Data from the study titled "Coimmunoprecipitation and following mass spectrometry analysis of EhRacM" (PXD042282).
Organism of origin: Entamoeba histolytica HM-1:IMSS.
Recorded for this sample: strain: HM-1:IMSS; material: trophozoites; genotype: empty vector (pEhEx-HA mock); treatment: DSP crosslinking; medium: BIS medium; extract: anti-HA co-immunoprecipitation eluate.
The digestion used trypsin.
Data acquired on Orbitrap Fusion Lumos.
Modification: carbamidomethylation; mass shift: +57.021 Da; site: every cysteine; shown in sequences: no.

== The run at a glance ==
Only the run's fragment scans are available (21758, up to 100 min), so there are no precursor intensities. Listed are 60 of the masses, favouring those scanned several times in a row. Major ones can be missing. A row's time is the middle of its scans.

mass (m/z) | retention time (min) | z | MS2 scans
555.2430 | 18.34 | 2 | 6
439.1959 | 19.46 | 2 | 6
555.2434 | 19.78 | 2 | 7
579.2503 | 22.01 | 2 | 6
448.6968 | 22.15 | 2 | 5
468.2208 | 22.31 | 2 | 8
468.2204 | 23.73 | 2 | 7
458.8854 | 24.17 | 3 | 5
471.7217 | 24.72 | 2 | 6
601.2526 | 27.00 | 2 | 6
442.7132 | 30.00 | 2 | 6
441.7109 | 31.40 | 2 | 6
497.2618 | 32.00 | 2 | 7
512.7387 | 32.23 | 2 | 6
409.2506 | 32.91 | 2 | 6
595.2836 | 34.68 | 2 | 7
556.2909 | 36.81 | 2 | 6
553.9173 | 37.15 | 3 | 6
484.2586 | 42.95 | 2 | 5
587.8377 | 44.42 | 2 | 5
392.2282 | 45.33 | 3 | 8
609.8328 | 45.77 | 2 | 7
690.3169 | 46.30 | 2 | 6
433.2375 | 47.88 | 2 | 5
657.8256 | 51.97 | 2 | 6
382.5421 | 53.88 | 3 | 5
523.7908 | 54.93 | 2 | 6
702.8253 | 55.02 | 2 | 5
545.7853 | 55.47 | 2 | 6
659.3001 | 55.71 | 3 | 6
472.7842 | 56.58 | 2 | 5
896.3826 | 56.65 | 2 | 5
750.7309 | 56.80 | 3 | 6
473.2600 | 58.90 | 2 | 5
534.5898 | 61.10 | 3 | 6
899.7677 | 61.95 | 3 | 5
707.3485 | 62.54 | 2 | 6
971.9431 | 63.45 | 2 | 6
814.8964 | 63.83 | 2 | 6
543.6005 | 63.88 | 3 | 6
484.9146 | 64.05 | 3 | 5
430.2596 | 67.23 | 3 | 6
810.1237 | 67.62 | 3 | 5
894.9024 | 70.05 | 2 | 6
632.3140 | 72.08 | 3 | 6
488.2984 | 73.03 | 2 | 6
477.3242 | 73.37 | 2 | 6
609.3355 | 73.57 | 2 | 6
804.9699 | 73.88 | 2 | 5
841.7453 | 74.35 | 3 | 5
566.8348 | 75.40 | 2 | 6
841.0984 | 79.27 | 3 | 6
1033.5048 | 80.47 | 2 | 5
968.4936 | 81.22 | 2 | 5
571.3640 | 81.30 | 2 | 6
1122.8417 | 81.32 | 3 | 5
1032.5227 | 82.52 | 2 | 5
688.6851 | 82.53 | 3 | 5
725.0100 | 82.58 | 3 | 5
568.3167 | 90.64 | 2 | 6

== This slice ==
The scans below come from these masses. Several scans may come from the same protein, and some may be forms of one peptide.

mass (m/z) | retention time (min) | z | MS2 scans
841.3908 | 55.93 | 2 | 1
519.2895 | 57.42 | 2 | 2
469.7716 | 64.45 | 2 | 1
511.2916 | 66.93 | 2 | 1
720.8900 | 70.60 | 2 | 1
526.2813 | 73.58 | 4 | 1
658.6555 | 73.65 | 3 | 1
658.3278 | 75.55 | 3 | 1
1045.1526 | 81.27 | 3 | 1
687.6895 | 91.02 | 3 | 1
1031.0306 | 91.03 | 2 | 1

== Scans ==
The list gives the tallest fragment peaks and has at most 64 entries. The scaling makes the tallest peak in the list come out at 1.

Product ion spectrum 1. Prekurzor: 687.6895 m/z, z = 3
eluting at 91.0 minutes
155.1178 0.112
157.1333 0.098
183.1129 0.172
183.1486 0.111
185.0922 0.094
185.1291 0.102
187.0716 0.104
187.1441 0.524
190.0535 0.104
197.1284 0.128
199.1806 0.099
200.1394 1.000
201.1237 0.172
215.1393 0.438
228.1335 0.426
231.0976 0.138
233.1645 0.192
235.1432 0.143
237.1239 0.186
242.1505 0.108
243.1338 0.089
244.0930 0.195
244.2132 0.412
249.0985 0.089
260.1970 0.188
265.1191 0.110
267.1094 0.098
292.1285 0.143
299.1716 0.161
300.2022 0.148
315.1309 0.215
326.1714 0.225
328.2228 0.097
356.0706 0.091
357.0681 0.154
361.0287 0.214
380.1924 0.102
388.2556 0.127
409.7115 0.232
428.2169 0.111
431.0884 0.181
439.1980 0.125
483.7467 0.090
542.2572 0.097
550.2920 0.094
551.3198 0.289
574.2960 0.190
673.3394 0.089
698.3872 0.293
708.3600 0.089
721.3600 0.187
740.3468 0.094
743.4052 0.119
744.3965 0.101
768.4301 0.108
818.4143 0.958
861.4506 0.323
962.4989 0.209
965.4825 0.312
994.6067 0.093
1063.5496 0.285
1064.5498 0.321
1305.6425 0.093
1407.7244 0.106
ID: NIADQLTEITTYFYQIK (prob. 99%)
Protein: Vacuolar protein sorting-associated protein 54 C-terminal domain-containing protein (EHI_189870, C4M709)
Peak annotations:
155.1178 0.112 = ?
157.1333 0.098 = ?
183.1129 0.172 = ?
183.1486 0.111 = ?
185.0922 0.094 = ?
185.1291 0.102 = ?
187.0716 0.104 = ?
187.1441 0.524 = ?
190.0535 0.104 = ?
197.1284 0.128 = ?
199.1806 0.099 = ?
200.1394 1.000 = a2
201.1237 0.172 = ?
215.1393 0.438 = ?
228.1335 0.426 = b2
231.0976 0.138 = ?
233.1645 0.192 = ?
235.1432 0.143 = ?
237.1239 0.186 = ?
242.1505 0.108 = ?
243.1338 0.089 = ?
244.0930 0.195 = ?
244.2132 0.412 = ?
249.0985 0.089 = ?
260.1970 0.188 = y2
265.1191 0.110 = ?
267.1094 0.098 = ?
292.1285 0.143 = ?
299.1716 0.161 = b3
300.2022 0.148 = ?
315.1309 0.215 = internal ADQ
326.1714 0.225 = ?
328.2228 0.097 = ?
356.0706 0.091 = ?
357.0681 0.154 = ?
361.0287 0.214 = ?
380.1924 0.102 = ?
388.2556 0.127 = y3
409.7115 0.232 = ?
428.2169 0.111 = internal IADQ
431.0884 0.181 = ?
439.1980 0.125 = internal FYQ
483.7467 0.090 = ?
542.2572 0.097 = b5
550.2920 0.094 = ?
551.3198 0.289 = y4
574.2960 0.190 = ?
673.3394 0.089 = ?
698.3872 0.293 = y5
708.3600 0.089 = ?
721.3600 0.187 = ?
740.3468 0.094 = ?
743.4052 0.119 = ?
744.3965 0.101 = ?
768.4301 0.108 = ?
818.4143 0.958 = ?
861.4506 0.323 = y6
962.4989 0.209 = y7
965.4825 0.312 = ?
994.6067 0.093 = ?
1063.5496 0.285 = y8
1064.5498 0.321 = y8 isotope
1305.6425 0.093 = ?
1407.7244 0.106 = ?

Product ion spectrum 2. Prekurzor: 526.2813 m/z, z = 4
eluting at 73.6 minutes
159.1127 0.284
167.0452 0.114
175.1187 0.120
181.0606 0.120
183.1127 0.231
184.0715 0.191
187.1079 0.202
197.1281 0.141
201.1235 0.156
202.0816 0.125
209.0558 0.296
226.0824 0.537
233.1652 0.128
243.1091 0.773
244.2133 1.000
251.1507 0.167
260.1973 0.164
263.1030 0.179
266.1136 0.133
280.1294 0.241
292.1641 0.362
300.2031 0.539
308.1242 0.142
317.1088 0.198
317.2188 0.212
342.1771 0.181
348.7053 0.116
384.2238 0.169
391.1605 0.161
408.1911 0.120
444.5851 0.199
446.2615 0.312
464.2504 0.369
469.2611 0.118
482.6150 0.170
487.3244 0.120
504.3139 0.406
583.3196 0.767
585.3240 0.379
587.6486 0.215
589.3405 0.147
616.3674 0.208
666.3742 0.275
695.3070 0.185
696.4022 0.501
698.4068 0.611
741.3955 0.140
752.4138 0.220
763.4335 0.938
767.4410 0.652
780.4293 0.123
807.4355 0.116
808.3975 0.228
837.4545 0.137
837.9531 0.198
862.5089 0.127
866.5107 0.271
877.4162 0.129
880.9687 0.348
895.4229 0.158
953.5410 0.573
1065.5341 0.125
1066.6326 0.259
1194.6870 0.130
ID: NQVSNDLHQISVAIHEGLK (prob. 99%)
Protein: Vacuolar protein sorting-associated protein 54 C-terminal domain-containing protein (EHI_189870, C4M709)
Peak annotations:
159.1127 0.284 = y3 2+
167.0452 0.114 = ?
175.1187 0.120 = ?
181.0606 0.120 = ?
183.1127 0.231 = internal IS-H2O
184.0715 0.191 = internal SN-H2O
187.1079 0.202 = internal VS
197.1281 0.141 = ?
201.1235 0.156 = internal IS
202.0816 0.125 = internal SN
209.0558 0.296 = ?
226.0824 0.537 = b2-NH3
233.1652 0.128 = ?
243.1091 0.773 = b2
244.2133 1.000 = ?
251.1507 0.167 = internal LH
260.1973 0.164 = y2
263.1030 0.179 = ?
266.1136 0.133 = ?
280.1294 0.241 = ?
292.1641 0.362 = y5 2+
300.2031 0.539 = ?
308.1242 0.142 = ?
317.1088 0.198 = internal SND
317.2188 0.212 = y3
342.1771 0.181 = b3
348.7053 0.116 = y6 2+
384.2238 0.169 = y7 2+
391.1605 0.161 = ?
408.1911 0.120 = ?
444.5851 0.199 = y12 3+
446.2615 0.312 = y4
464.2504 0.369 = ?
469.2611 0.118 = ?
482.6150 0.170 = ?
487.3244 0.120 = ?
504.3139 0.406 = ?
583.3196 0.767 = y5
585.3240 0.379 = ?
587.6486 0.215 = y16 3+
589.3405 0.147 = ?
616.3674 0.208 = ?
666.3742 0.275 = y12 2+
695.3070 0.185 = ?
696.4022 0.501 = y6
698.4068 0.611 = ?
741.3955 0.140 = ?
752.4138 0.220 = ?
763.4335 0.938 = ?
767.4410 0.652 = y7
780.4293 0.123 = y14 2+
807.4355 0.116 = ?
808.3975 0.228 = ?
837.4545 0.137 = y15 2+
837.9531 0.198 = y15 2+ isotope
862.5089 0.127 = ?
866.5107 0.271 = y8
877.4162 0.129 = ?
880.9687 0.348 = y16 2+
895.4229 0.158 = ?
953.5410 0.573 = y9
1065.5341 0.125 = ?
1066.6326 0.259 = y10
1194.6870 0.130 = y11

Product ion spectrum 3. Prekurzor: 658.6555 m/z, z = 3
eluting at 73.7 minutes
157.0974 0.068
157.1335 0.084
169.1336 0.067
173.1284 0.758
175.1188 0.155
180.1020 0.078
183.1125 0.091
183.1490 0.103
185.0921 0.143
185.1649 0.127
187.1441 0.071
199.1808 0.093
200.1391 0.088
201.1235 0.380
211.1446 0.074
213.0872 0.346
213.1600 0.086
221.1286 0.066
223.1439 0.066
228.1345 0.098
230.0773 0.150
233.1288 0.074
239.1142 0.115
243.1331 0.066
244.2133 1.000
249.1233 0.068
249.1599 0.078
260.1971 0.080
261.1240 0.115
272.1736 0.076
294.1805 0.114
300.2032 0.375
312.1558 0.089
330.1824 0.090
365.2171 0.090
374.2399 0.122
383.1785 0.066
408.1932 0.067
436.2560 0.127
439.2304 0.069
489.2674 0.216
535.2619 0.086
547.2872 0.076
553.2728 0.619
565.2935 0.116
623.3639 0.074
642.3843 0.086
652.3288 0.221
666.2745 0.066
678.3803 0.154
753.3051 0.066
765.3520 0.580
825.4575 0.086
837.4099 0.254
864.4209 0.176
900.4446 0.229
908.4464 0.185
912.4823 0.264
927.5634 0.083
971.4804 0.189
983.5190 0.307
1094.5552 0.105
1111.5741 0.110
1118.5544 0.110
ID: SISPYFEELAGQYN[+0.9840]NIK (prob. 85%)
Protein: Thioredoxin (EHI_004490, C4LYR0)
Peak annotations:
157.0974 0.068 = ?
157.1335 0.084 = ?
169.1336 0.067 = ?
173.1284 0.758 = a2
175.1188 0.155 = ?
180.1020 0.078 = ?
183.1125 0.091 = b2-H2O
183.1490 0.103 = ?
185.0921 0.143 = ?
185.1649 0.127 = ?
187.1441 0.071 = ?
199.1808 0.093 = ?
200.1391 0.088 = ?
201.1235 0.380 = b2
211.1446 0.074 = ?
213.0872 0.346 = ?
213.1600 0.086 = ?
221.1286 0.066 = ?
223.1439 0.066 = ?
228.1345 0.098 = ?
230.0773 0.150 = ?
233.1288 0.074 = ?
239.1142 0.115 = ?
243.1331 0.066 = ?
244.2133 1.000 = ?
249.1233 0.068 = ?
249.1599 0.078 = ?
260.1971 0.080 = y2
261.1240 0.115 = ?
272.1736 0.076 = ?
294.1805 0.114 = ?
300.2032 0.375 = ?
312.1558 0.089 = ?
330.1824 0.090 = ?
365.2171 0.090 = ?
374.2399 0.122 = y3
383.1785 0.066 = ?
408.1932 0.067 = internal PYF
436.2560 0.127 = ?
439.2304 0.069 = ?
489.2674 0.216 = y4
535.2619 0.086 = ?
547.2872 0.076 = ?
553.2728 0.619 = ?
565.2935 0.116 = ?
623.3639 0.074 = ?
642.3843 0.086 = ?
652.3288 0.221 = y5
666.2745 0.066 = internal PYFEE
678.3803 0.154 = ?
753.3051 0.066 = ?
765.3520 0.580 = ?
825.4575 0.086 = ?
837.4099 0.254 = y7
864.4209 0.176 = ?
900.4446 0.229 = ?
908.4464 0.185 = y8
912.4823 0.264 = ?
927.5634 0.083 = ?
971.4804 0.189 = ?
983.5190 0.307 = ?
1094.5552 0.105 = ?
1111.5741 0.110 = ?
1118.5544 0.110 = ?

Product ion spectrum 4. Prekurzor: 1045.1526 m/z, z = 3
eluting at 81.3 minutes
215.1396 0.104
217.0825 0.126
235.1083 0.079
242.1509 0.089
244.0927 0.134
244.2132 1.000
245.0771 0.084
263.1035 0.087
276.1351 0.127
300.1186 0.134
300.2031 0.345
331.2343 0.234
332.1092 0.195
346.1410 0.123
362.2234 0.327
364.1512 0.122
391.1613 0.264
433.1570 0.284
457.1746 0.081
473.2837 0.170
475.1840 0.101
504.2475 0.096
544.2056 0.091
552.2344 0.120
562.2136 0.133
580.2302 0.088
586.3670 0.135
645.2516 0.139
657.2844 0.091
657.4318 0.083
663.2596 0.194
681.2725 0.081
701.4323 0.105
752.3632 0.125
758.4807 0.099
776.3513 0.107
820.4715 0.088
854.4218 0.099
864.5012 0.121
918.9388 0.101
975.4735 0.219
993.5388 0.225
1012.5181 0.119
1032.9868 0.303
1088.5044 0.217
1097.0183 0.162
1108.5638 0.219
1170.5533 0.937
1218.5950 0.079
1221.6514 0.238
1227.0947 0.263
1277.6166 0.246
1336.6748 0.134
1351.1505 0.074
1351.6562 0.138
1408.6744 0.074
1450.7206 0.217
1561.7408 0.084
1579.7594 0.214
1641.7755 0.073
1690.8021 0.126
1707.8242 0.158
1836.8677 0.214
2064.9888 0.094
ID: TSEDFTIFQDIEQENDIDEYRVDAIK (prob. 99%)
Protein: Vacuolar protein sorting-associated protein 54 C-terminal domain-containing protein (EHI_189870, C4M709)
Peak annotations:
215.1396 0.104 = internal TI
217.0825 0.126 = internal SE
235.1083 0.079 = internal DF-CO
242.1509 0.089 = ?
244.0927 0.134 = internal QD
244.2132 1.000 = ?
245.0771 0.084 = internal ED
263.1035 0.087 = internal DF
276.1351 0.127 = internal FQ
300.1186 0.134 = b3-H2O
300.2031 0.345 = ?
331.2343 0.234 = y3
332.1092 0.195 = internal SED
346.1410 0.123 = internal DFT-H2O
362.2234 0.327 = ?
364.1512 0.122 = internal DFT
391.1613 0.264 = internal FQD
433.1570 0.284 = b4
457.1746 0.081 = ?
473.2837 0.170 = ?
475.1840 0.101 = ?
504.2475 0.096 = internal IFQD
544.2056 0.091 = ?
552.2344 0.120 = a5
562.2136 0.133 = b5-H2O
580.2302 0.088 = b5
586.3670 0.135 = ?
645.2516 0.139 = ?
657.2844 0.091 = ?
657.4318 0.083 = ?
663.2596 0.194 = b6-H2O
681.2725 0.081 = b6
701.4323 0.105 = y6
752.3632 0.125 = ?
758.4807 0.099 = ?
776.3513 0.107 = b7-H2O
820.4715 0.088 = ?
854.4218 0.099 = y14 2+
864.5012 0.121 = y7
918.9388 0.101 = y15 2+
975.4735 0.219 = y16 2+
993.5388 0.225 = y8
1012.5181 0.119 = ?
1032.9868 0.303 = y17 2+
1088.5044 0.217 = y18-NH3 2+
1097.0183 0.162 = y18 2+
1108.5638 0.219 = y9
1170.5533 0.937 = y19 2+
1218.5950 0.079 = y20-NH3 2+
1221.6514 0.238 = y10
1227.0947 0.263 = y20 2+
1277.6166 0.246 = y21 2+
1336.6748 0.134 = y11
1351.1505 0.074 = y22 2+
1351.6562 0.138 = y22 2+ isotope
1408.6744 0.074 = y23 2+
1450.7206 0.217 = y12
1561.7408 0.084 = y13-H2O
1579.7594 0.214 = y13
1641.7755 0.073 = ?
1690.8021 0.126 = y14-NH3
1707.8242 0.158 = y14
1836.8677 0.214 = y15
2064.9888 0.094 = y17

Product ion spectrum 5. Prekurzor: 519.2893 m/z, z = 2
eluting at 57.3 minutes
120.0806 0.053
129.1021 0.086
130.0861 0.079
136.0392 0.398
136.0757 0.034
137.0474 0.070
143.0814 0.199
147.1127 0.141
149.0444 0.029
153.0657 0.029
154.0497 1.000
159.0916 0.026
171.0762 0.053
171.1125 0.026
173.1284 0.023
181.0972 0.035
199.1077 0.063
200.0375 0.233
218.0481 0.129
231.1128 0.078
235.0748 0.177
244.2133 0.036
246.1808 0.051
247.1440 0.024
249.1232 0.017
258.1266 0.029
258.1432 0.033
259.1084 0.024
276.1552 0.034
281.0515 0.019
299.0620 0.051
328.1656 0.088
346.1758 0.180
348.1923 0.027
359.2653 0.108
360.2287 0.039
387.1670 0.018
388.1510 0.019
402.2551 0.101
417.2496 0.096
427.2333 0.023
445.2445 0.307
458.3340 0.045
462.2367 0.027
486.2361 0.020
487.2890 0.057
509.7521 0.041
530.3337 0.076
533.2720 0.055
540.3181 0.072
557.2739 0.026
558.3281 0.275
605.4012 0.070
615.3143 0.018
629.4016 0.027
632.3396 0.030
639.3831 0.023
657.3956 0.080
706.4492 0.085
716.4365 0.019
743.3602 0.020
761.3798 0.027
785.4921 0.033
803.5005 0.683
ID: SM[+15.9949]PTFVLVK (prob. 99%)
Protein: Thioredoxin (EHI_004490, C4LYR0)
Peak annotations:
120.0806 0.053 = imm F
129.1021 0.086 = y1-H2O
130.0861 0.079 = y1-NH3
136.0392 0.398 = ?
136.0757 0.034 = ?
137.0474 0.070 = ?
143.0814 0.199 = ?
147.1127 0.141 = y1
149.0444 0.029 = ?
153.0657 0.029 = ?
154.0497 1.000 = ?
159.0916 0.026 = ?
171.0762 0.053 = b2-CH4SO
171.1125 0.026 = ?
173.1284 0.023 = ?
181.0972 0.035 = ?
199.1077 0.063 = ?
200.0375 0.233 = ?
218.0481 0.129 = ?
231.1128 0.078 = ?
235.0748 0.177 = b2
244.2133 0.036 = ?
246.1808 0.051 = y2
247.1440 0.024 = ?
249.1232 0.017 = ?
258.1266 0.029 = ?
258.1432 0.033 = ?
259.1084 0.024 = ?
276.1552 0.034 = ?
281.0515 0.019 = ?
299.0620 0.051 = ?
328.1656 0.088 = internal PTF-H2O
346.1758 0.180 = internal PTF
348.1923 0.027 = internal TFV
359.2653 0.108 = y3
360.2287 0.039 = internal FVL
387.1670 0.018 = ?
388.1510 0.019 = ?
402.2551 0.101 = y7 2+
417.2496 0.096 = ?
427.2333 0.023 = ?
445.2445 0.307 = internal PTFV
458.3340 0.045 = y4
462.2367 0.027 = ?
486.2361 0.020 = ?
487.2890 0.057 = parent-CH4SO 2+
509.7521 0.041 = ?
530.3337 0.076 = ?
533.2720 0.055 = ?
540.3181 0.072 = ?
557.2739 0.026 = ?
558.3281 0.275 = internal PTFVL
605.4012 0.070 = y5
615.3143 0.018 = b6-CH4SO
629.4016 0.027 = ?
632.3396 0.030 = ?
639.3831 0.023 = ?
657.3956 0.080 = internal PTFVLV
706.4492 0.085 = y6
716.4365 0.019 = ?
743.3602 0.020 = ?
761.3798 0.027 = ?
785.4921 0.033 = y7-H2O
803.5005 0.683 = y7

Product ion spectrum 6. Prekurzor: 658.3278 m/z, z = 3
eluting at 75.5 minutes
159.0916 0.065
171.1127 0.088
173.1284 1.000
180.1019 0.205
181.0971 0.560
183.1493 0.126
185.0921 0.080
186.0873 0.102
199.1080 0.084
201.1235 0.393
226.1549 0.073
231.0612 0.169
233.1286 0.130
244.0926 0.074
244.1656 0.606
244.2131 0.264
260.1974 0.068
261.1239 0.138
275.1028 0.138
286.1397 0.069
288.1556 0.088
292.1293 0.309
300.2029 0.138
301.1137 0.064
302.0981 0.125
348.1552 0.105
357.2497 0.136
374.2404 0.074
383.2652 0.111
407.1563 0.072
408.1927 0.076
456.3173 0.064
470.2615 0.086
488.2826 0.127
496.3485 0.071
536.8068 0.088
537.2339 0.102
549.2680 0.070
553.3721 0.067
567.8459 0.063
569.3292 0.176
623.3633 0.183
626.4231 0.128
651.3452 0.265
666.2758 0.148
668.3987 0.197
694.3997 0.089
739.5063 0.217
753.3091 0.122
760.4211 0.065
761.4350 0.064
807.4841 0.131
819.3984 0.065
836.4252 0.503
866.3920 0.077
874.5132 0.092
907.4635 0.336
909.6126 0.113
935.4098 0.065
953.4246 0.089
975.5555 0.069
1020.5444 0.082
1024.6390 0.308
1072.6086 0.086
Compared with scan 3, the neutral mass is about 0.98 Da lighter. Recurring here: scan 3's b2, y2 and y3. Shifted by that mass: scan 3's y4 to 488.2826, y5 to 651.3452, y7 to 836.4252, y8 to 907.4635.
ID: SISPYFEELAGQYNNIK (prob. 99%)
Protein: Thioredoxin (EHI_004490, C4LYR0)
Peak annotations:
159.0916 0.065 = ?
171.1127 0.088 = ?
173.1284 1.000 = a2
180.1019 0.205 = ?
181.0971 0.560 = ?
183.1493 0.126 = ?
185.0921 0.080 = ?
186.0873 0.102 = ?
199.1080 0.084 = ?
201.1235 0.393 = b2
226.1549 0.073 = ?
231.0612 0.169 = ?
233.1286 0.130 = ?
244.0926 0.074 = ?
244.1656 0.606 = ?
244.2131 0.264 = ?
260.1974 0.068 = y2
261.1239 0.138 = ?
275.1028 0.138 = ?
286.1397 0.069 = ?
288.1556 0.088 = b3
292.1293 0.309 = ?
300.2029 0.138 = ?
301.1137 0.064 = ?
302.0981 0.125 = ?
348.1552 0.105 = internal SPY
357.2497 0.136 = ?
374.2404 0.074 = y3
383.2652 0.111 = ?
407.1563 0.072 = ?
408.1927 0.076 = internal PYF
456.3173 0.064 = ?
470.2615 0.086 = ?
488.2826 0.127 = y4
496.3485 0.071 = ?
536.8068 0.088 = ?
537.2339 0.102 = internal PYFE
549.2680 0.070 = ?
553.3721 0.067 = ?
567.8459 0.063 = ?
569.3292 0.176 = ?
623.3633 0.183 = ?
626.4231 0.128 = ?
651.3452 0.265 = y5
666.2758 0.148 = internal PYFEE
668.3987 0.197 = ?
694.3997 0.089 = ?
739.5063 0.217 = ?
753.3091 0.122 = ?
760.4211 0.065 = ?
761.4350 0.064 = ?
807.4841 0.131 = ?
819.3984 0.065 = y7-NH3
836.4252 0.503 = y7
866.3920 0.077 = ?
874.5132 0.092 = ?
907.4635 0.336 = y8
909.6126 0.113 = ?
935.4098 0.065 = b8-H2O
953.4246 0.089 = b8
975.5555 0.069 = ?
1020.5444 0.082 = y9
1024.6390 0.308 = ?
1072.6086 0.086 = ?
Probably mixed in: YQDGILAVVIPK/2 at m/z 658.39, with y2 244.1656, b2 292.1293, y3 357.2497, b3 407.1563, y4 456.3173, y6 626.4231, y7 739.5063, y9 909.6126, y10 1024.6390, b10 1072.6086

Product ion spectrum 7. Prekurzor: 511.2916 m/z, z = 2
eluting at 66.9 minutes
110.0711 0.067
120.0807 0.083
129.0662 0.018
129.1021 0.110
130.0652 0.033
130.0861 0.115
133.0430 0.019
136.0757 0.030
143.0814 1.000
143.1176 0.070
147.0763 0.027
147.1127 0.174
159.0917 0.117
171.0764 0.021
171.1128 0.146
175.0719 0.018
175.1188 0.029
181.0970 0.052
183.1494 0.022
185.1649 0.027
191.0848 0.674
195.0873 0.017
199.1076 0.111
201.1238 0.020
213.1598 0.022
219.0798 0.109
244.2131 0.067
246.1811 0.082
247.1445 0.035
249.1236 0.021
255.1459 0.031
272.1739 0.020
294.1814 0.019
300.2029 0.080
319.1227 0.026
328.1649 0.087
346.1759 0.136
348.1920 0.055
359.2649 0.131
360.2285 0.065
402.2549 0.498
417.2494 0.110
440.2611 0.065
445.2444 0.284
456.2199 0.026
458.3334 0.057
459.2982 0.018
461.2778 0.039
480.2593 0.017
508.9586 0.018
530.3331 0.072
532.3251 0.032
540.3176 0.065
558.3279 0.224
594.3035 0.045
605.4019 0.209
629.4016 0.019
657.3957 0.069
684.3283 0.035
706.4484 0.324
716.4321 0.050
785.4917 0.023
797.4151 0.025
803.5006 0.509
Compared with scan 5, this peptide measures about 16.00 Da lighter. Shared peaks include scan 5's y1, y2, y3, y4, y5, y6, y7 and y7 2+. Moved by the same mass: that scan's b2 to 219.0798.
ID: SMPTFVLVK (prob. 99%)
Protein: Thioredoxin (EHI_004490, C4LYR0)
Peak annotations:
110.0711 0.067 = ?
120.0807 0.083 = imm F
129.0662 0.018 = ?
129.1021 0.110 = y1-H2O
130.0652 0.033 = ?
130.0861 0.115 = y1-NH3
133.0430 0.019 = ?
136.0757 0.030 = ?
143.0814 1.000 = ?
143.1176 0.070 = ?
147.0763 0.027 = ?
147.1127 0.174 = y1
159.0917 0.117 = ?
171.0764 0.021 = ?
171.1128 0.146 = internal PT-CO
175.0719 0.018 = ?
175.1188 0.029 = ?
181.0970 0.052 = internal PT-H2O
183.1494 0.022 = ?
185.1649 0.027 = internal VL-CO
191.0848 0.674 = a2
195.0873 0.017 = ?
199.1076 0.111 = internal PT
201.1238 0.020 = ?
213.1598 0.022 = internal VL
219.0798 0.109 = b2
244.2131 0.067 = ?
246.1811 0.082 = y2
247.1445 0.035 = internal FV
249.1236 0.021 = internal TF
255.1459 0.031 = ?
272.1739 0.020 = ?
294.1814 0.019 = ?
300.2029 0.080 = ?
319.1227 0.026 = ?
328.1649 0.087 = internal PTF-H2O
346.1759 0.136 = internal PTF
348.1920 0.055 = internal TFV
359.2649 0.131 = y3
360.2285 0.065 = internal FVL
402.2549 0.498 = y7 2+
417.2494 0.110 = ?
440.2611 0.065 = ?
445.2444 0.284 = internal PTFV
456.2199 0.026 = ?
458.3334 0.057 = y4
459.2982 0.018 = internal FVLV
461.2778 0.039 = internal TFVL
480.2593 0.017 = ?
508.9586 0.018 = ?
530.3331 0.072 = ?
532.3251 0.032 = ?
540.3176 0.065 = ?
558.3279 0.224 = internal PTFVL
594.3035 0.045 = ?
605.4019 0.209 = y5
629.4016 0.019 = ?
657.3957 0.069 = internal PTFVLV
684.3283 0.035 = ?
706.4484 0.324 = y6
716.4321 0.050 = ?
785.4917 0.023 = y7-H2O
797.4151 0.025 = ?
803.5006 0.509 = y7

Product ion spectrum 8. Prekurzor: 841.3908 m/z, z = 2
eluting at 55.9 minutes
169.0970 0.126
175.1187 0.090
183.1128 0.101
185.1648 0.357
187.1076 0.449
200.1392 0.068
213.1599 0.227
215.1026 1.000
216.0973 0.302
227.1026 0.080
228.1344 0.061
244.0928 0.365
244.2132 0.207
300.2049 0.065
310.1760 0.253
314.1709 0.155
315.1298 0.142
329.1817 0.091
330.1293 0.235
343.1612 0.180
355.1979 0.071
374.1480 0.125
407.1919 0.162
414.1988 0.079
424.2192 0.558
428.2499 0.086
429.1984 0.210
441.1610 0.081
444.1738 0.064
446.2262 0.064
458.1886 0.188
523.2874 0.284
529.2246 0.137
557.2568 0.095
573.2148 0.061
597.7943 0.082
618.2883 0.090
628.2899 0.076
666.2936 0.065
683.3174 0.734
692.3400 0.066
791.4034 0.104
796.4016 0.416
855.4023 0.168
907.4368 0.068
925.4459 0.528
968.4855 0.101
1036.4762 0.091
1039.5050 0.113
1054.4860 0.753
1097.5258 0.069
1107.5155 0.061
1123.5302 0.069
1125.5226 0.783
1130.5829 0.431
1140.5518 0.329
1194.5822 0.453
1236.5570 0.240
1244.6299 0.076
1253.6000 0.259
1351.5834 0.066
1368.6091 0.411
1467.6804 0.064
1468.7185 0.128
ID: VDVDQAEEICVNYK (prob. 99%)
Protein: Thioredoxin (EHI_004490, C4LYR0)
Peak annotations:
169.0970 0.126 = ?
175.1187 0.090 = ?
183.1128 0.101 = ?
185.1648 0.357 = ?
187.1076 0.449 = a2
200.1392 0.068 = ?
213.1599 0.227 = ?
215.1026 1.000 = b2
216.0973 0.302 = internal DQ-CO
227.1026 0.080 = ?
228.1344 0.061 = ?
244.0928 0.365 = internal DQ
244.2132 0.207 = ?
300.2049 0.065 = ?
310.1760 0.253 = y2
314.1709 0.155 = b3
315.1298 0.142 = internal DQA
329.1817 0.091 = ?
330.1293 0.235 = internal DVD
343.1612 0.180 = internal VDQ
355.1979 0.071 = ?
374.1480 0.125 = internal CVN
407.1919 0.162 = y3-NH3
414.1988 0.079 = internal VDQA
424.2192 0.558 = y3
428.2499 0.086 = ?
429.1984 0.210 = b4
441.1610 0.081 = ?
444.1738 0.064 = internal DQAE
446.2262 0.064 = ?
458.1886 0.188 = internal DVDQ
523.2874 0.284 = y4
529.2246 0.137 = ?
557.2568 0.095 = b5
573.2148 0.061 = ?
597.7943 0.082 = ?
618.2883 0.090 = y10-H2O 2+
628.2899 0.076 = b6
666.2936 0.065 = y5-NH3
683.3174 0.734 = y5
692.3400 0.066 = ?
791.4034 0.104 = ?
796.4016 0.416 = y6
855.4023 0.168 = ?
907.4368 0.068 = y7-H2O
925.4459 0.528 = y7
968.4855 0.101 = ?
1036.4762 0.091 = y8-H2O
1039.5050 0.113 = ?
1054.4860 0.753 = y8
1097.5258 0.069 = ?
1107.5155 0.061 = y9-H2O
1123.5302 0.069 = ?
1125.5226 0.783 = y9
1130.5829 0.431 = ?
1140.5518 0.329 = ?
1194.5822 0.453 = ?
1236.5570 0.240 = y10-NH3
1244.6299 0.076 = ?
1253.6000 0.259 = ?
1351.5834 0.066 = y11-NH3
1368.6091 0.411 = y11
1467.6804 0.064 = y12
1468.7185 0.128 = ?
Probably mixed in: LGTTNPEIYEM[+15.9949]QIR/2 at m/z 840.92, with y1 175.1187, y5 692.3400, y6 855.4023, y7 968.4855, y8 1097.5258, y9 1194.5822

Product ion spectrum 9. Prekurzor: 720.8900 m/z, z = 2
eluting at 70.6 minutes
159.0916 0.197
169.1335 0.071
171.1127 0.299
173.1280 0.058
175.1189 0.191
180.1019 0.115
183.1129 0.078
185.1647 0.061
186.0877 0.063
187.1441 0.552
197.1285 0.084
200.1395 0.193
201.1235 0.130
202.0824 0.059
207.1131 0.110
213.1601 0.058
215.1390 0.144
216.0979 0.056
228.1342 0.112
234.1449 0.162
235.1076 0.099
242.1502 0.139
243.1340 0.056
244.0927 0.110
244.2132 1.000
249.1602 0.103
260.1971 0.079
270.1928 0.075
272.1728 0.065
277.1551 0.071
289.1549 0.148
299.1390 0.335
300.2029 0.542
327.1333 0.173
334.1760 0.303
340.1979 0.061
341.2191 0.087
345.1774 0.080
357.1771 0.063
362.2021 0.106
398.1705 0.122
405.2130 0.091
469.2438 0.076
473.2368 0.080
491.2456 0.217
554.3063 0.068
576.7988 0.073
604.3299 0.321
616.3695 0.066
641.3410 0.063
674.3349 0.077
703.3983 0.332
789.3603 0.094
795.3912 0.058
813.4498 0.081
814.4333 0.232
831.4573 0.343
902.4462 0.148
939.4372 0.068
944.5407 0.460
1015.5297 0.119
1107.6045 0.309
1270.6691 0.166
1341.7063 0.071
ID: VAYYLQVLEQSK (prob. 99%)
Protein: Vacuolar protein sorting-associated protein 54 C-terminal domain-containing protein (EHI_189870, C4M709)
Peak annotations:
159.0916 0.197 = ?
169.1335 0.071 = ?
171.1127 0.299 = b2
173.1280 0.058 = ?
175.1189 0.191 = ?
180.1019 0.115 = ?
183.1129 0.078 = ?
185.1647 0.061 = ?
186.0877 0.063 = ?
187.1441 0.552 = ?
197.1285 0.084 = ?
200.1395 0.193 = ?
201.1235 0.130 = ?
202.0824 0.059 = ?
207.1131 0.110 = ?
213.1601 0.058 = ?
215.1390 0.144 = ?
216.0979 0.056 = ?
228.1342 0.112 = ?
234.1449 0.162 = y2
235.1076 0.099 = ?
242.1502 0.139 = ?
243.1340 0.056 = ?
244.0927 0.110 = ?
244.2132 1.000 = ?
249.1602 0.103 = ?
260.1971 0.079 = ?
270.1928 0.075 = ?
272.1728 0.065 = ?
277.1551 0.071 = ?
289.1549 0.148 = ?
299.1390 0.335 = ?
300.2029 0.542 = ?
327.1333 0.173 = ?
334.1760 0.303 = b3
340.1979 0.061 = ?
341.2191 0.087 = internal LQV
345.1774 0.080 = y3-NH3
357.1771 0.063 = ?
362.2021 0.106 = y3
398.1705 0.122 = internal AYY
405.2130 0.091 = internal YLQ
469.2438 0.076 = ?
473.2368 0.080 = y4-H2O
491.2456 0.217 = y4
554.3063 0.068 = y9 2+
576.7988 0.073 = ?
604.3299 0.321 = y5
616.3695 0.066 = ?
641.3410 0.063 = ?
674.3349 0.077 = ?
703.3983 0.332 = y6
789.3603 0.094 = ?
795.3912 0.058 = ?
813.4498 0.081 = y7-H2O
814.4333 0.232 = y7-NH3
831.4573 0.343 = y7
902.4462 0.148 = ?
939.4372 0.068 = ?
944.5407 0.460 = y8
1015.5297 0.119 = ?
1107.6045 0.309 = y9
1270.6691 0.166 = y10
1341.7063 0.071 = y11

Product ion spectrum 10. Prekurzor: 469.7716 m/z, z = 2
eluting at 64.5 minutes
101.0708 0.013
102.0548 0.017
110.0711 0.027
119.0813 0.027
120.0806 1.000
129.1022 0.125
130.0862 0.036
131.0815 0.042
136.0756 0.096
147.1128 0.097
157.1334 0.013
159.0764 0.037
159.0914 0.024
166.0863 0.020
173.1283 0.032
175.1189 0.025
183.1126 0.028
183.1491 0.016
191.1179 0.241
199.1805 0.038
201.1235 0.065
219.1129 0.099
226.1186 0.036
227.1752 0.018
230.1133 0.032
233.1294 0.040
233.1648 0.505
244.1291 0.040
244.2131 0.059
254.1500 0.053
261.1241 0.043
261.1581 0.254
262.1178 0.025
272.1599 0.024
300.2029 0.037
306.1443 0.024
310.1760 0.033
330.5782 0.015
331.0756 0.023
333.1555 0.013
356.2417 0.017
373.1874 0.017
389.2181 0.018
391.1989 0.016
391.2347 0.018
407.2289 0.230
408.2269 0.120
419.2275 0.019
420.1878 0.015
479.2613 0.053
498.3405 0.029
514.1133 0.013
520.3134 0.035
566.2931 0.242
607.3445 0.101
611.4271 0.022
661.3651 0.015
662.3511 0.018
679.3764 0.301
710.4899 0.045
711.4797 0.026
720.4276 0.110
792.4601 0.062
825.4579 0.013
ID: AFISLPYK (prob. 99%)
Protein: Vacuolar protein sorting-associated protein 54 C-terminal domain-containing protein (EHI_189870, C4M709)
Peak annotations:
101.0708 0.013 = ?
102.0548 0.017 = ?
110.0711 0.027 = ?
119.0813 0.027 = ?
120.0806 1.000 = imm F
129.1022 0.125 = y1-H2O
130.0862 0.036 = y1-NH3
131.0815 0.042 = ?
136.0756 0.096 = imm Y
147.1128 0.097 = y1
157.1334 0.013 = ?
159.0764 0.037 = ?
159.0914 0.024 = ?
166.0863 0.020 = ?
173.1283 0.032 = internal IS-CO
175.1189 0.025 = ?
183.1126 0.028 = internal IS-H2O
183.1491 0.016 = ?
191.1179 0.241 = a2
199.1805 0.038 = ?
201.1235 0.065 = internal IS
219.1129 0.099 = b2
226.1186 0.036 = ?
227.1752 0.018 = ?
230.1133 0.032 = ?
233.1294 0.040 = internal PY-CO
233.1648 0.505 = internal FI-CO
244.1291 0.040 = ?
244.2131 0.059 = ?
254.1500 0.053 = ?
261.1241 0.043 = internal PY
261.1581 0.254 = internal FI
262.1178 0.025 = ?
272.1599 0.024 = ?
300.2029 0.037 = ?
306.1443 0.024 = ?
310.1760 0.033 = y2
330.5782 0.015 = ?
331.0756 0.023 = ?
333.1555 0.013 = ?
356.2417 0.017 = ?
373.1874 0.017 = ?
389.2181 0.018 = y3-H2O
391.1989 0.016 = ?
391.2347 0.018 = a4
407.2289 0.230 = y3
408.2269 0.120 = ?
419.2275 0.019 = b4
420.1878 0.015 = ?
479.2613 0.053 = ?
498.3405 0.029 = ?
514.1133 0.013 = ?
520.3134 0.035 = y4
566.2931 0.242 = ?
607.3445 0.101 = y5
611.4271 0.022 = ?
661.3651 0.015 = ?
662.3511 0.018 = ?
679.3764 0.301 = ?
710.4899 0.045 = ?
711.4797 0.026 = ?
720.4276 0.110 = y6
792.4601 0.062 = ?
825.4579 0.013 = ?

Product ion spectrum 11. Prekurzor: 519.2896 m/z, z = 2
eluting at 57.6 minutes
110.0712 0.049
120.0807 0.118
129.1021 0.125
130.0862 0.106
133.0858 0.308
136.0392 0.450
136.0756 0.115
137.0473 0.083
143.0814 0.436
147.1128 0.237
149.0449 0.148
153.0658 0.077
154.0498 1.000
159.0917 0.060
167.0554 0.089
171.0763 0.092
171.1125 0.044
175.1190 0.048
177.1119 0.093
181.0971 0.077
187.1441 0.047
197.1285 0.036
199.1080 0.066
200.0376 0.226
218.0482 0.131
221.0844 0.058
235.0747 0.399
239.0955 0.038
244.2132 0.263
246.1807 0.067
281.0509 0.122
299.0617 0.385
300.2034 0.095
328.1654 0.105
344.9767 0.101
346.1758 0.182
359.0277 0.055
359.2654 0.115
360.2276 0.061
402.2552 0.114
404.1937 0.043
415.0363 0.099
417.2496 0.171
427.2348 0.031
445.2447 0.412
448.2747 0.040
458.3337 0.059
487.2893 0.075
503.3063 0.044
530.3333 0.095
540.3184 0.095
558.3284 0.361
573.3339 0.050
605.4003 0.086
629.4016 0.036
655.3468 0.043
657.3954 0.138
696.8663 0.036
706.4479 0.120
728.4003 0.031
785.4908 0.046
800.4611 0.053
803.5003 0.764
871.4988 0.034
Same precursor as scan 5 and at about the same time. The peaks in common include scan 5's y1, y2, y3, y4, y5, y6, y7 and y7 2+.
ID: SM[+15.9949]PTFVLVK (prob. 99%)
Protein: Thioredoxin (EHI_004490, C4LYR0)
Peak annotations:
110.0712 0.049 = ?
120.0807 0.118 = imm F
129.1021 0.125 = y1-H2O
130.0862 0.106 = y1-NH3
133.0858 0.308 = ?
136.0392 0.450 = ?
136.0756 0.115 = ?
137.0473 0.083 = ?
143.0814 0.436 = ?
147.1128 0.237 = y1
149.0449 0.148 = ?
153.0658 0.077 = ?
154.0498 1.000 = ?
159.0917 0.060 = ?
167.0554 0.089 = ?
171.0763 0.092 = b2-CH4SO
171.1125 0.044 = ?
175.1190 0.048 = ?
177.1119 0.093 = ?
181.0971 0.077 = ?
187.1441 0.047 = ?
197.1285 0.036 = ?
199.1080 0.066 = ?
200.0376 0.226 = ?
218.0482 0.131 = ?
221.0844 0.058 = ?
235.0747 0.399 = b2
239.0955 0.038 = ?
244.2132 0.263 = ?
246.1807 0.067 = y2
281.0509 0.122 = ?
299.0617 0.385 = ?
300.2034 0.095 = ?
328.1654 0.105 = internal PTF-H2O
344.9767 0.101 = ?
346.1758 0.182 = internal PTF
359.0277 0.055 = ?
359.2654 0.115 = y3
360.2276 0.061 = internal FVL
402.2552 0.114 = y7 2+
404.1937 0.043 = ?
415.0363 0.099 = ?
417.2496 0.171 = ?
427.2348 0.031 = ?
445.2447 0.412 = internal PTFV
448.2747 0.040 = ?
458.3337 0.059 = y4
487.2893 0.075 = parent-CH4SO 2+
503.3063 0.044 = ?
530.3333 0.095 = ?
540.3184 0.095 = ?
558.3284 0.361 = internal PTFVL
573.3339 0.050 = ?
605.4003 0.086 = y5
629.4016 0.036 = ?
655.3468 0.043 = ?
657.3954 0.138 = internal PTFVLV
696.8663 0.036 = ?
706.4479 0.120 = y6
728.4003 0.031 = b7-CH4SO
785.4908 0.046 = y7-H2O
800.4611 0.053 = ?
803.5003 0.764 = y7
871.4988 0.034 = ?

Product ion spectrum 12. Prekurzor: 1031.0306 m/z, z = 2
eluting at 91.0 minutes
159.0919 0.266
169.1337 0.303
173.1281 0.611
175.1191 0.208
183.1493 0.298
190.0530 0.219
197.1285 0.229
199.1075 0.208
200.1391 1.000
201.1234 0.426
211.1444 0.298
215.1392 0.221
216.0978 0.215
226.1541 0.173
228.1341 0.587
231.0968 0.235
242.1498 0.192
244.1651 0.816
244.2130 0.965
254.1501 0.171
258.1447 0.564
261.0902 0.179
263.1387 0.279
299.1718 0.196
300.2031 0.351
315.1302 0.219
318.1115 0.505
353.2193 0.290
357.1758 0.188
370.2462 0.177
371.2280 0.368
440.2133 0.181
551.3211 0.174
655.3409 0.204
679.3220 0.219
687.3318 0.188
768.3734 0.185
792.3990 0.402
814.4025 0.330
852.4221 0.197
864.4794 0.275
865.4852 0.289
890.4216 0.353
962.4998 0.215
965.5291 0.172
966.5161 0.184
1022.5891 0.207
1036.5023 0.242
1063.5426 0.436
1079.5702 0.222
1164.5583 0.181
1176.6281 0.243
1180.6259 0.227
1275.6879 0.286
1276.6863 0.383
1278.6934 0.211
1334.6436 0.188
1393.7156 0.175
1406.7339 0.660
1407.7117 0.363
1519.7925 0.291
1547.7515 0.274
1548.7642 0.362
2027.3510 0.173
The same neutral mass as scan 1, at another charge and at about the same time. Recurring here: that scan's b2, b3, y4, y7 and y8.
ID: NIADQLTEITTYFYQIK (prob. 99%)
Protein: Vacuolar protein sorting-associated protein 54 C-terminal domain-containing protein (EHI_189870, C4M709)
Peak annotations:
159.0919 0.266 = ?
169.1337 0.303 = ?
173.1281 0.611 = ?
175.1191 0.208 = ?
183.1493 0.298 = ?
190.0530 0.219 = ?
197.1285 0.229 = ?
199.1075 0.208 = ?
200.1391 1.000 = a2
201.1234 0.426 = ?
211.1444 0.298 = ?
215.1392 0.221 = ?
216.0978 0.215 = ?
226.1541 0.173 = ?
228.1341 0.587 = b2
231.0968 0.235 = ?
242.1498 0.192 = ?
244.1651 0.816 = ?
244.2130 0.965 = ?
254.1501 0.171 = ?
258.1447 0.564 = ?
261.0902 0.179 = ?
263.1387 0.279 = ?
299.1718 0.196 = b3
300.2031 0.351 = ?
315.1302 0.219 = internal ADQ
318.1115 0.505 = ?
353.2193 0.290 = ?
357.1758 0.188 = internal DQL
370.2462 0.177 = y3-H2O
371.2280 0.368 = y3-NH3
440.2133 0.181 = ?
551.3211 0.174 = y4
655.3409 0.204 = b6
679.3220 0.219 = ?
687.3318 0.188 = ?
768.3734 0.185 = ?
792.3990 0.402 = ?
814.4025 0.330 = ?
852.4221 0.197 = ?
864.4794 0.275 = ?
865.4852 0.289 = ?
890.4216 0.353 = ?
962.4998 0.215 = y7
965.5291 0.172 = ?
966.5161 0.184 = ?
1022.5891 0.207 = ?
1036.5023 0.242 = ?
1063.5426 0.436 = y8
1079.5702 0.222 = ?
1164.5583 0.181 = ?
1176.6281 0.243 = y9
1180.6259 0.227 = ?
1275.6879 0.286 = ?
1276.6863 0.383 = ?
1278.6934 0.211 = ?
1334.6436 0.188 = ?
1393.7156 0.175 = ?
1406.7339 0.660 = y11
1407.7117 0.363 = ?
1519.7925 0.291 = y12
1547.7515 0.274 = ?
1548.7642 0.362 = ?
2027.3510 0.173 = ?

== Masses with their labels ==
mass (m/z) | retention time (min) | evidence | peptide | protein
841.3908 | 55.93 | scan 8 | VDVDQAEEICVNYK | Thioredoxin (C4LYR0)
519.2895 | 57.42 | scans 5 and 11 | SM[+15.9949]PTFVLVK | Thioredoxin (C4LYR0)
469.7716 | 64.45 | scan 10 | AFISLPYK | Vacuolar protein sorting-associated protein 54 C-terminal domain-containing protein (C4M709)
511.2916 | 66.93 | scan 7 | SMPTFVLVK | Thioredoxin (C4LYR0)
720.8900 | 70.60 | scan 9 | VAYYLQVLEQSK | Vacuolar protein sorting-associated protein 54 C-terminal domain-containing protein (C4M709)
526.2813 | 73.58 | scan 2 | NQVSNDLHQISVAIHEGLK | Vacuolar protein sorting-associated protein 54 C-terminal domain-containing protein (C4M709)
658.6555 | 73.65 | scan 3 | SISPYFEELAGQYN[+0.9840]NIK | Thioredoxin (C4LYR0)
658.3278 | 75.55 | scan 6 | SISPYFEELAGQYNNIK | Thioredoxin (C4LYR0)
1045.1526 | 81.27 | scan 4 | TSEDFTIFQDIEQENDIDEYRVDAIK | Vacuolar protein sorting-associated protein 54 C-terminal domain-containing protein (C4M709)
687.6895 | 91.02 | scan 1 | NIADQLTEITTYFYQIK | Vacuolar protein sorting-associated protein 54 C-terminal domain-containing protein (C4M709)
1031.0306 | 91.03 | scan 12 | NIADQLTEITTYFYQIK | Vacuolar protein sorting-associated protein 54 C-terminal domain-containing protein (C4M709)

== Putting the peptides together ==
- Scans 1, 2, 4, 9, 10 and 12: 5 peptides of Vacuolar protein sorting-associated protein 54 C-terminal domain-containing protein (EHI_189870, C4M709). These scans cover residues 70-95, 181-197, 353-360, 701-712 and 807-825 of its 898 residues.
- Scans 3, 5, 6, 7, 8 and 11: 3 peptides of Thioredoxin (EHI_004490, C4LYR0). These scans cover residues 36-52, 56-69 and 72-80 of its 103 residues.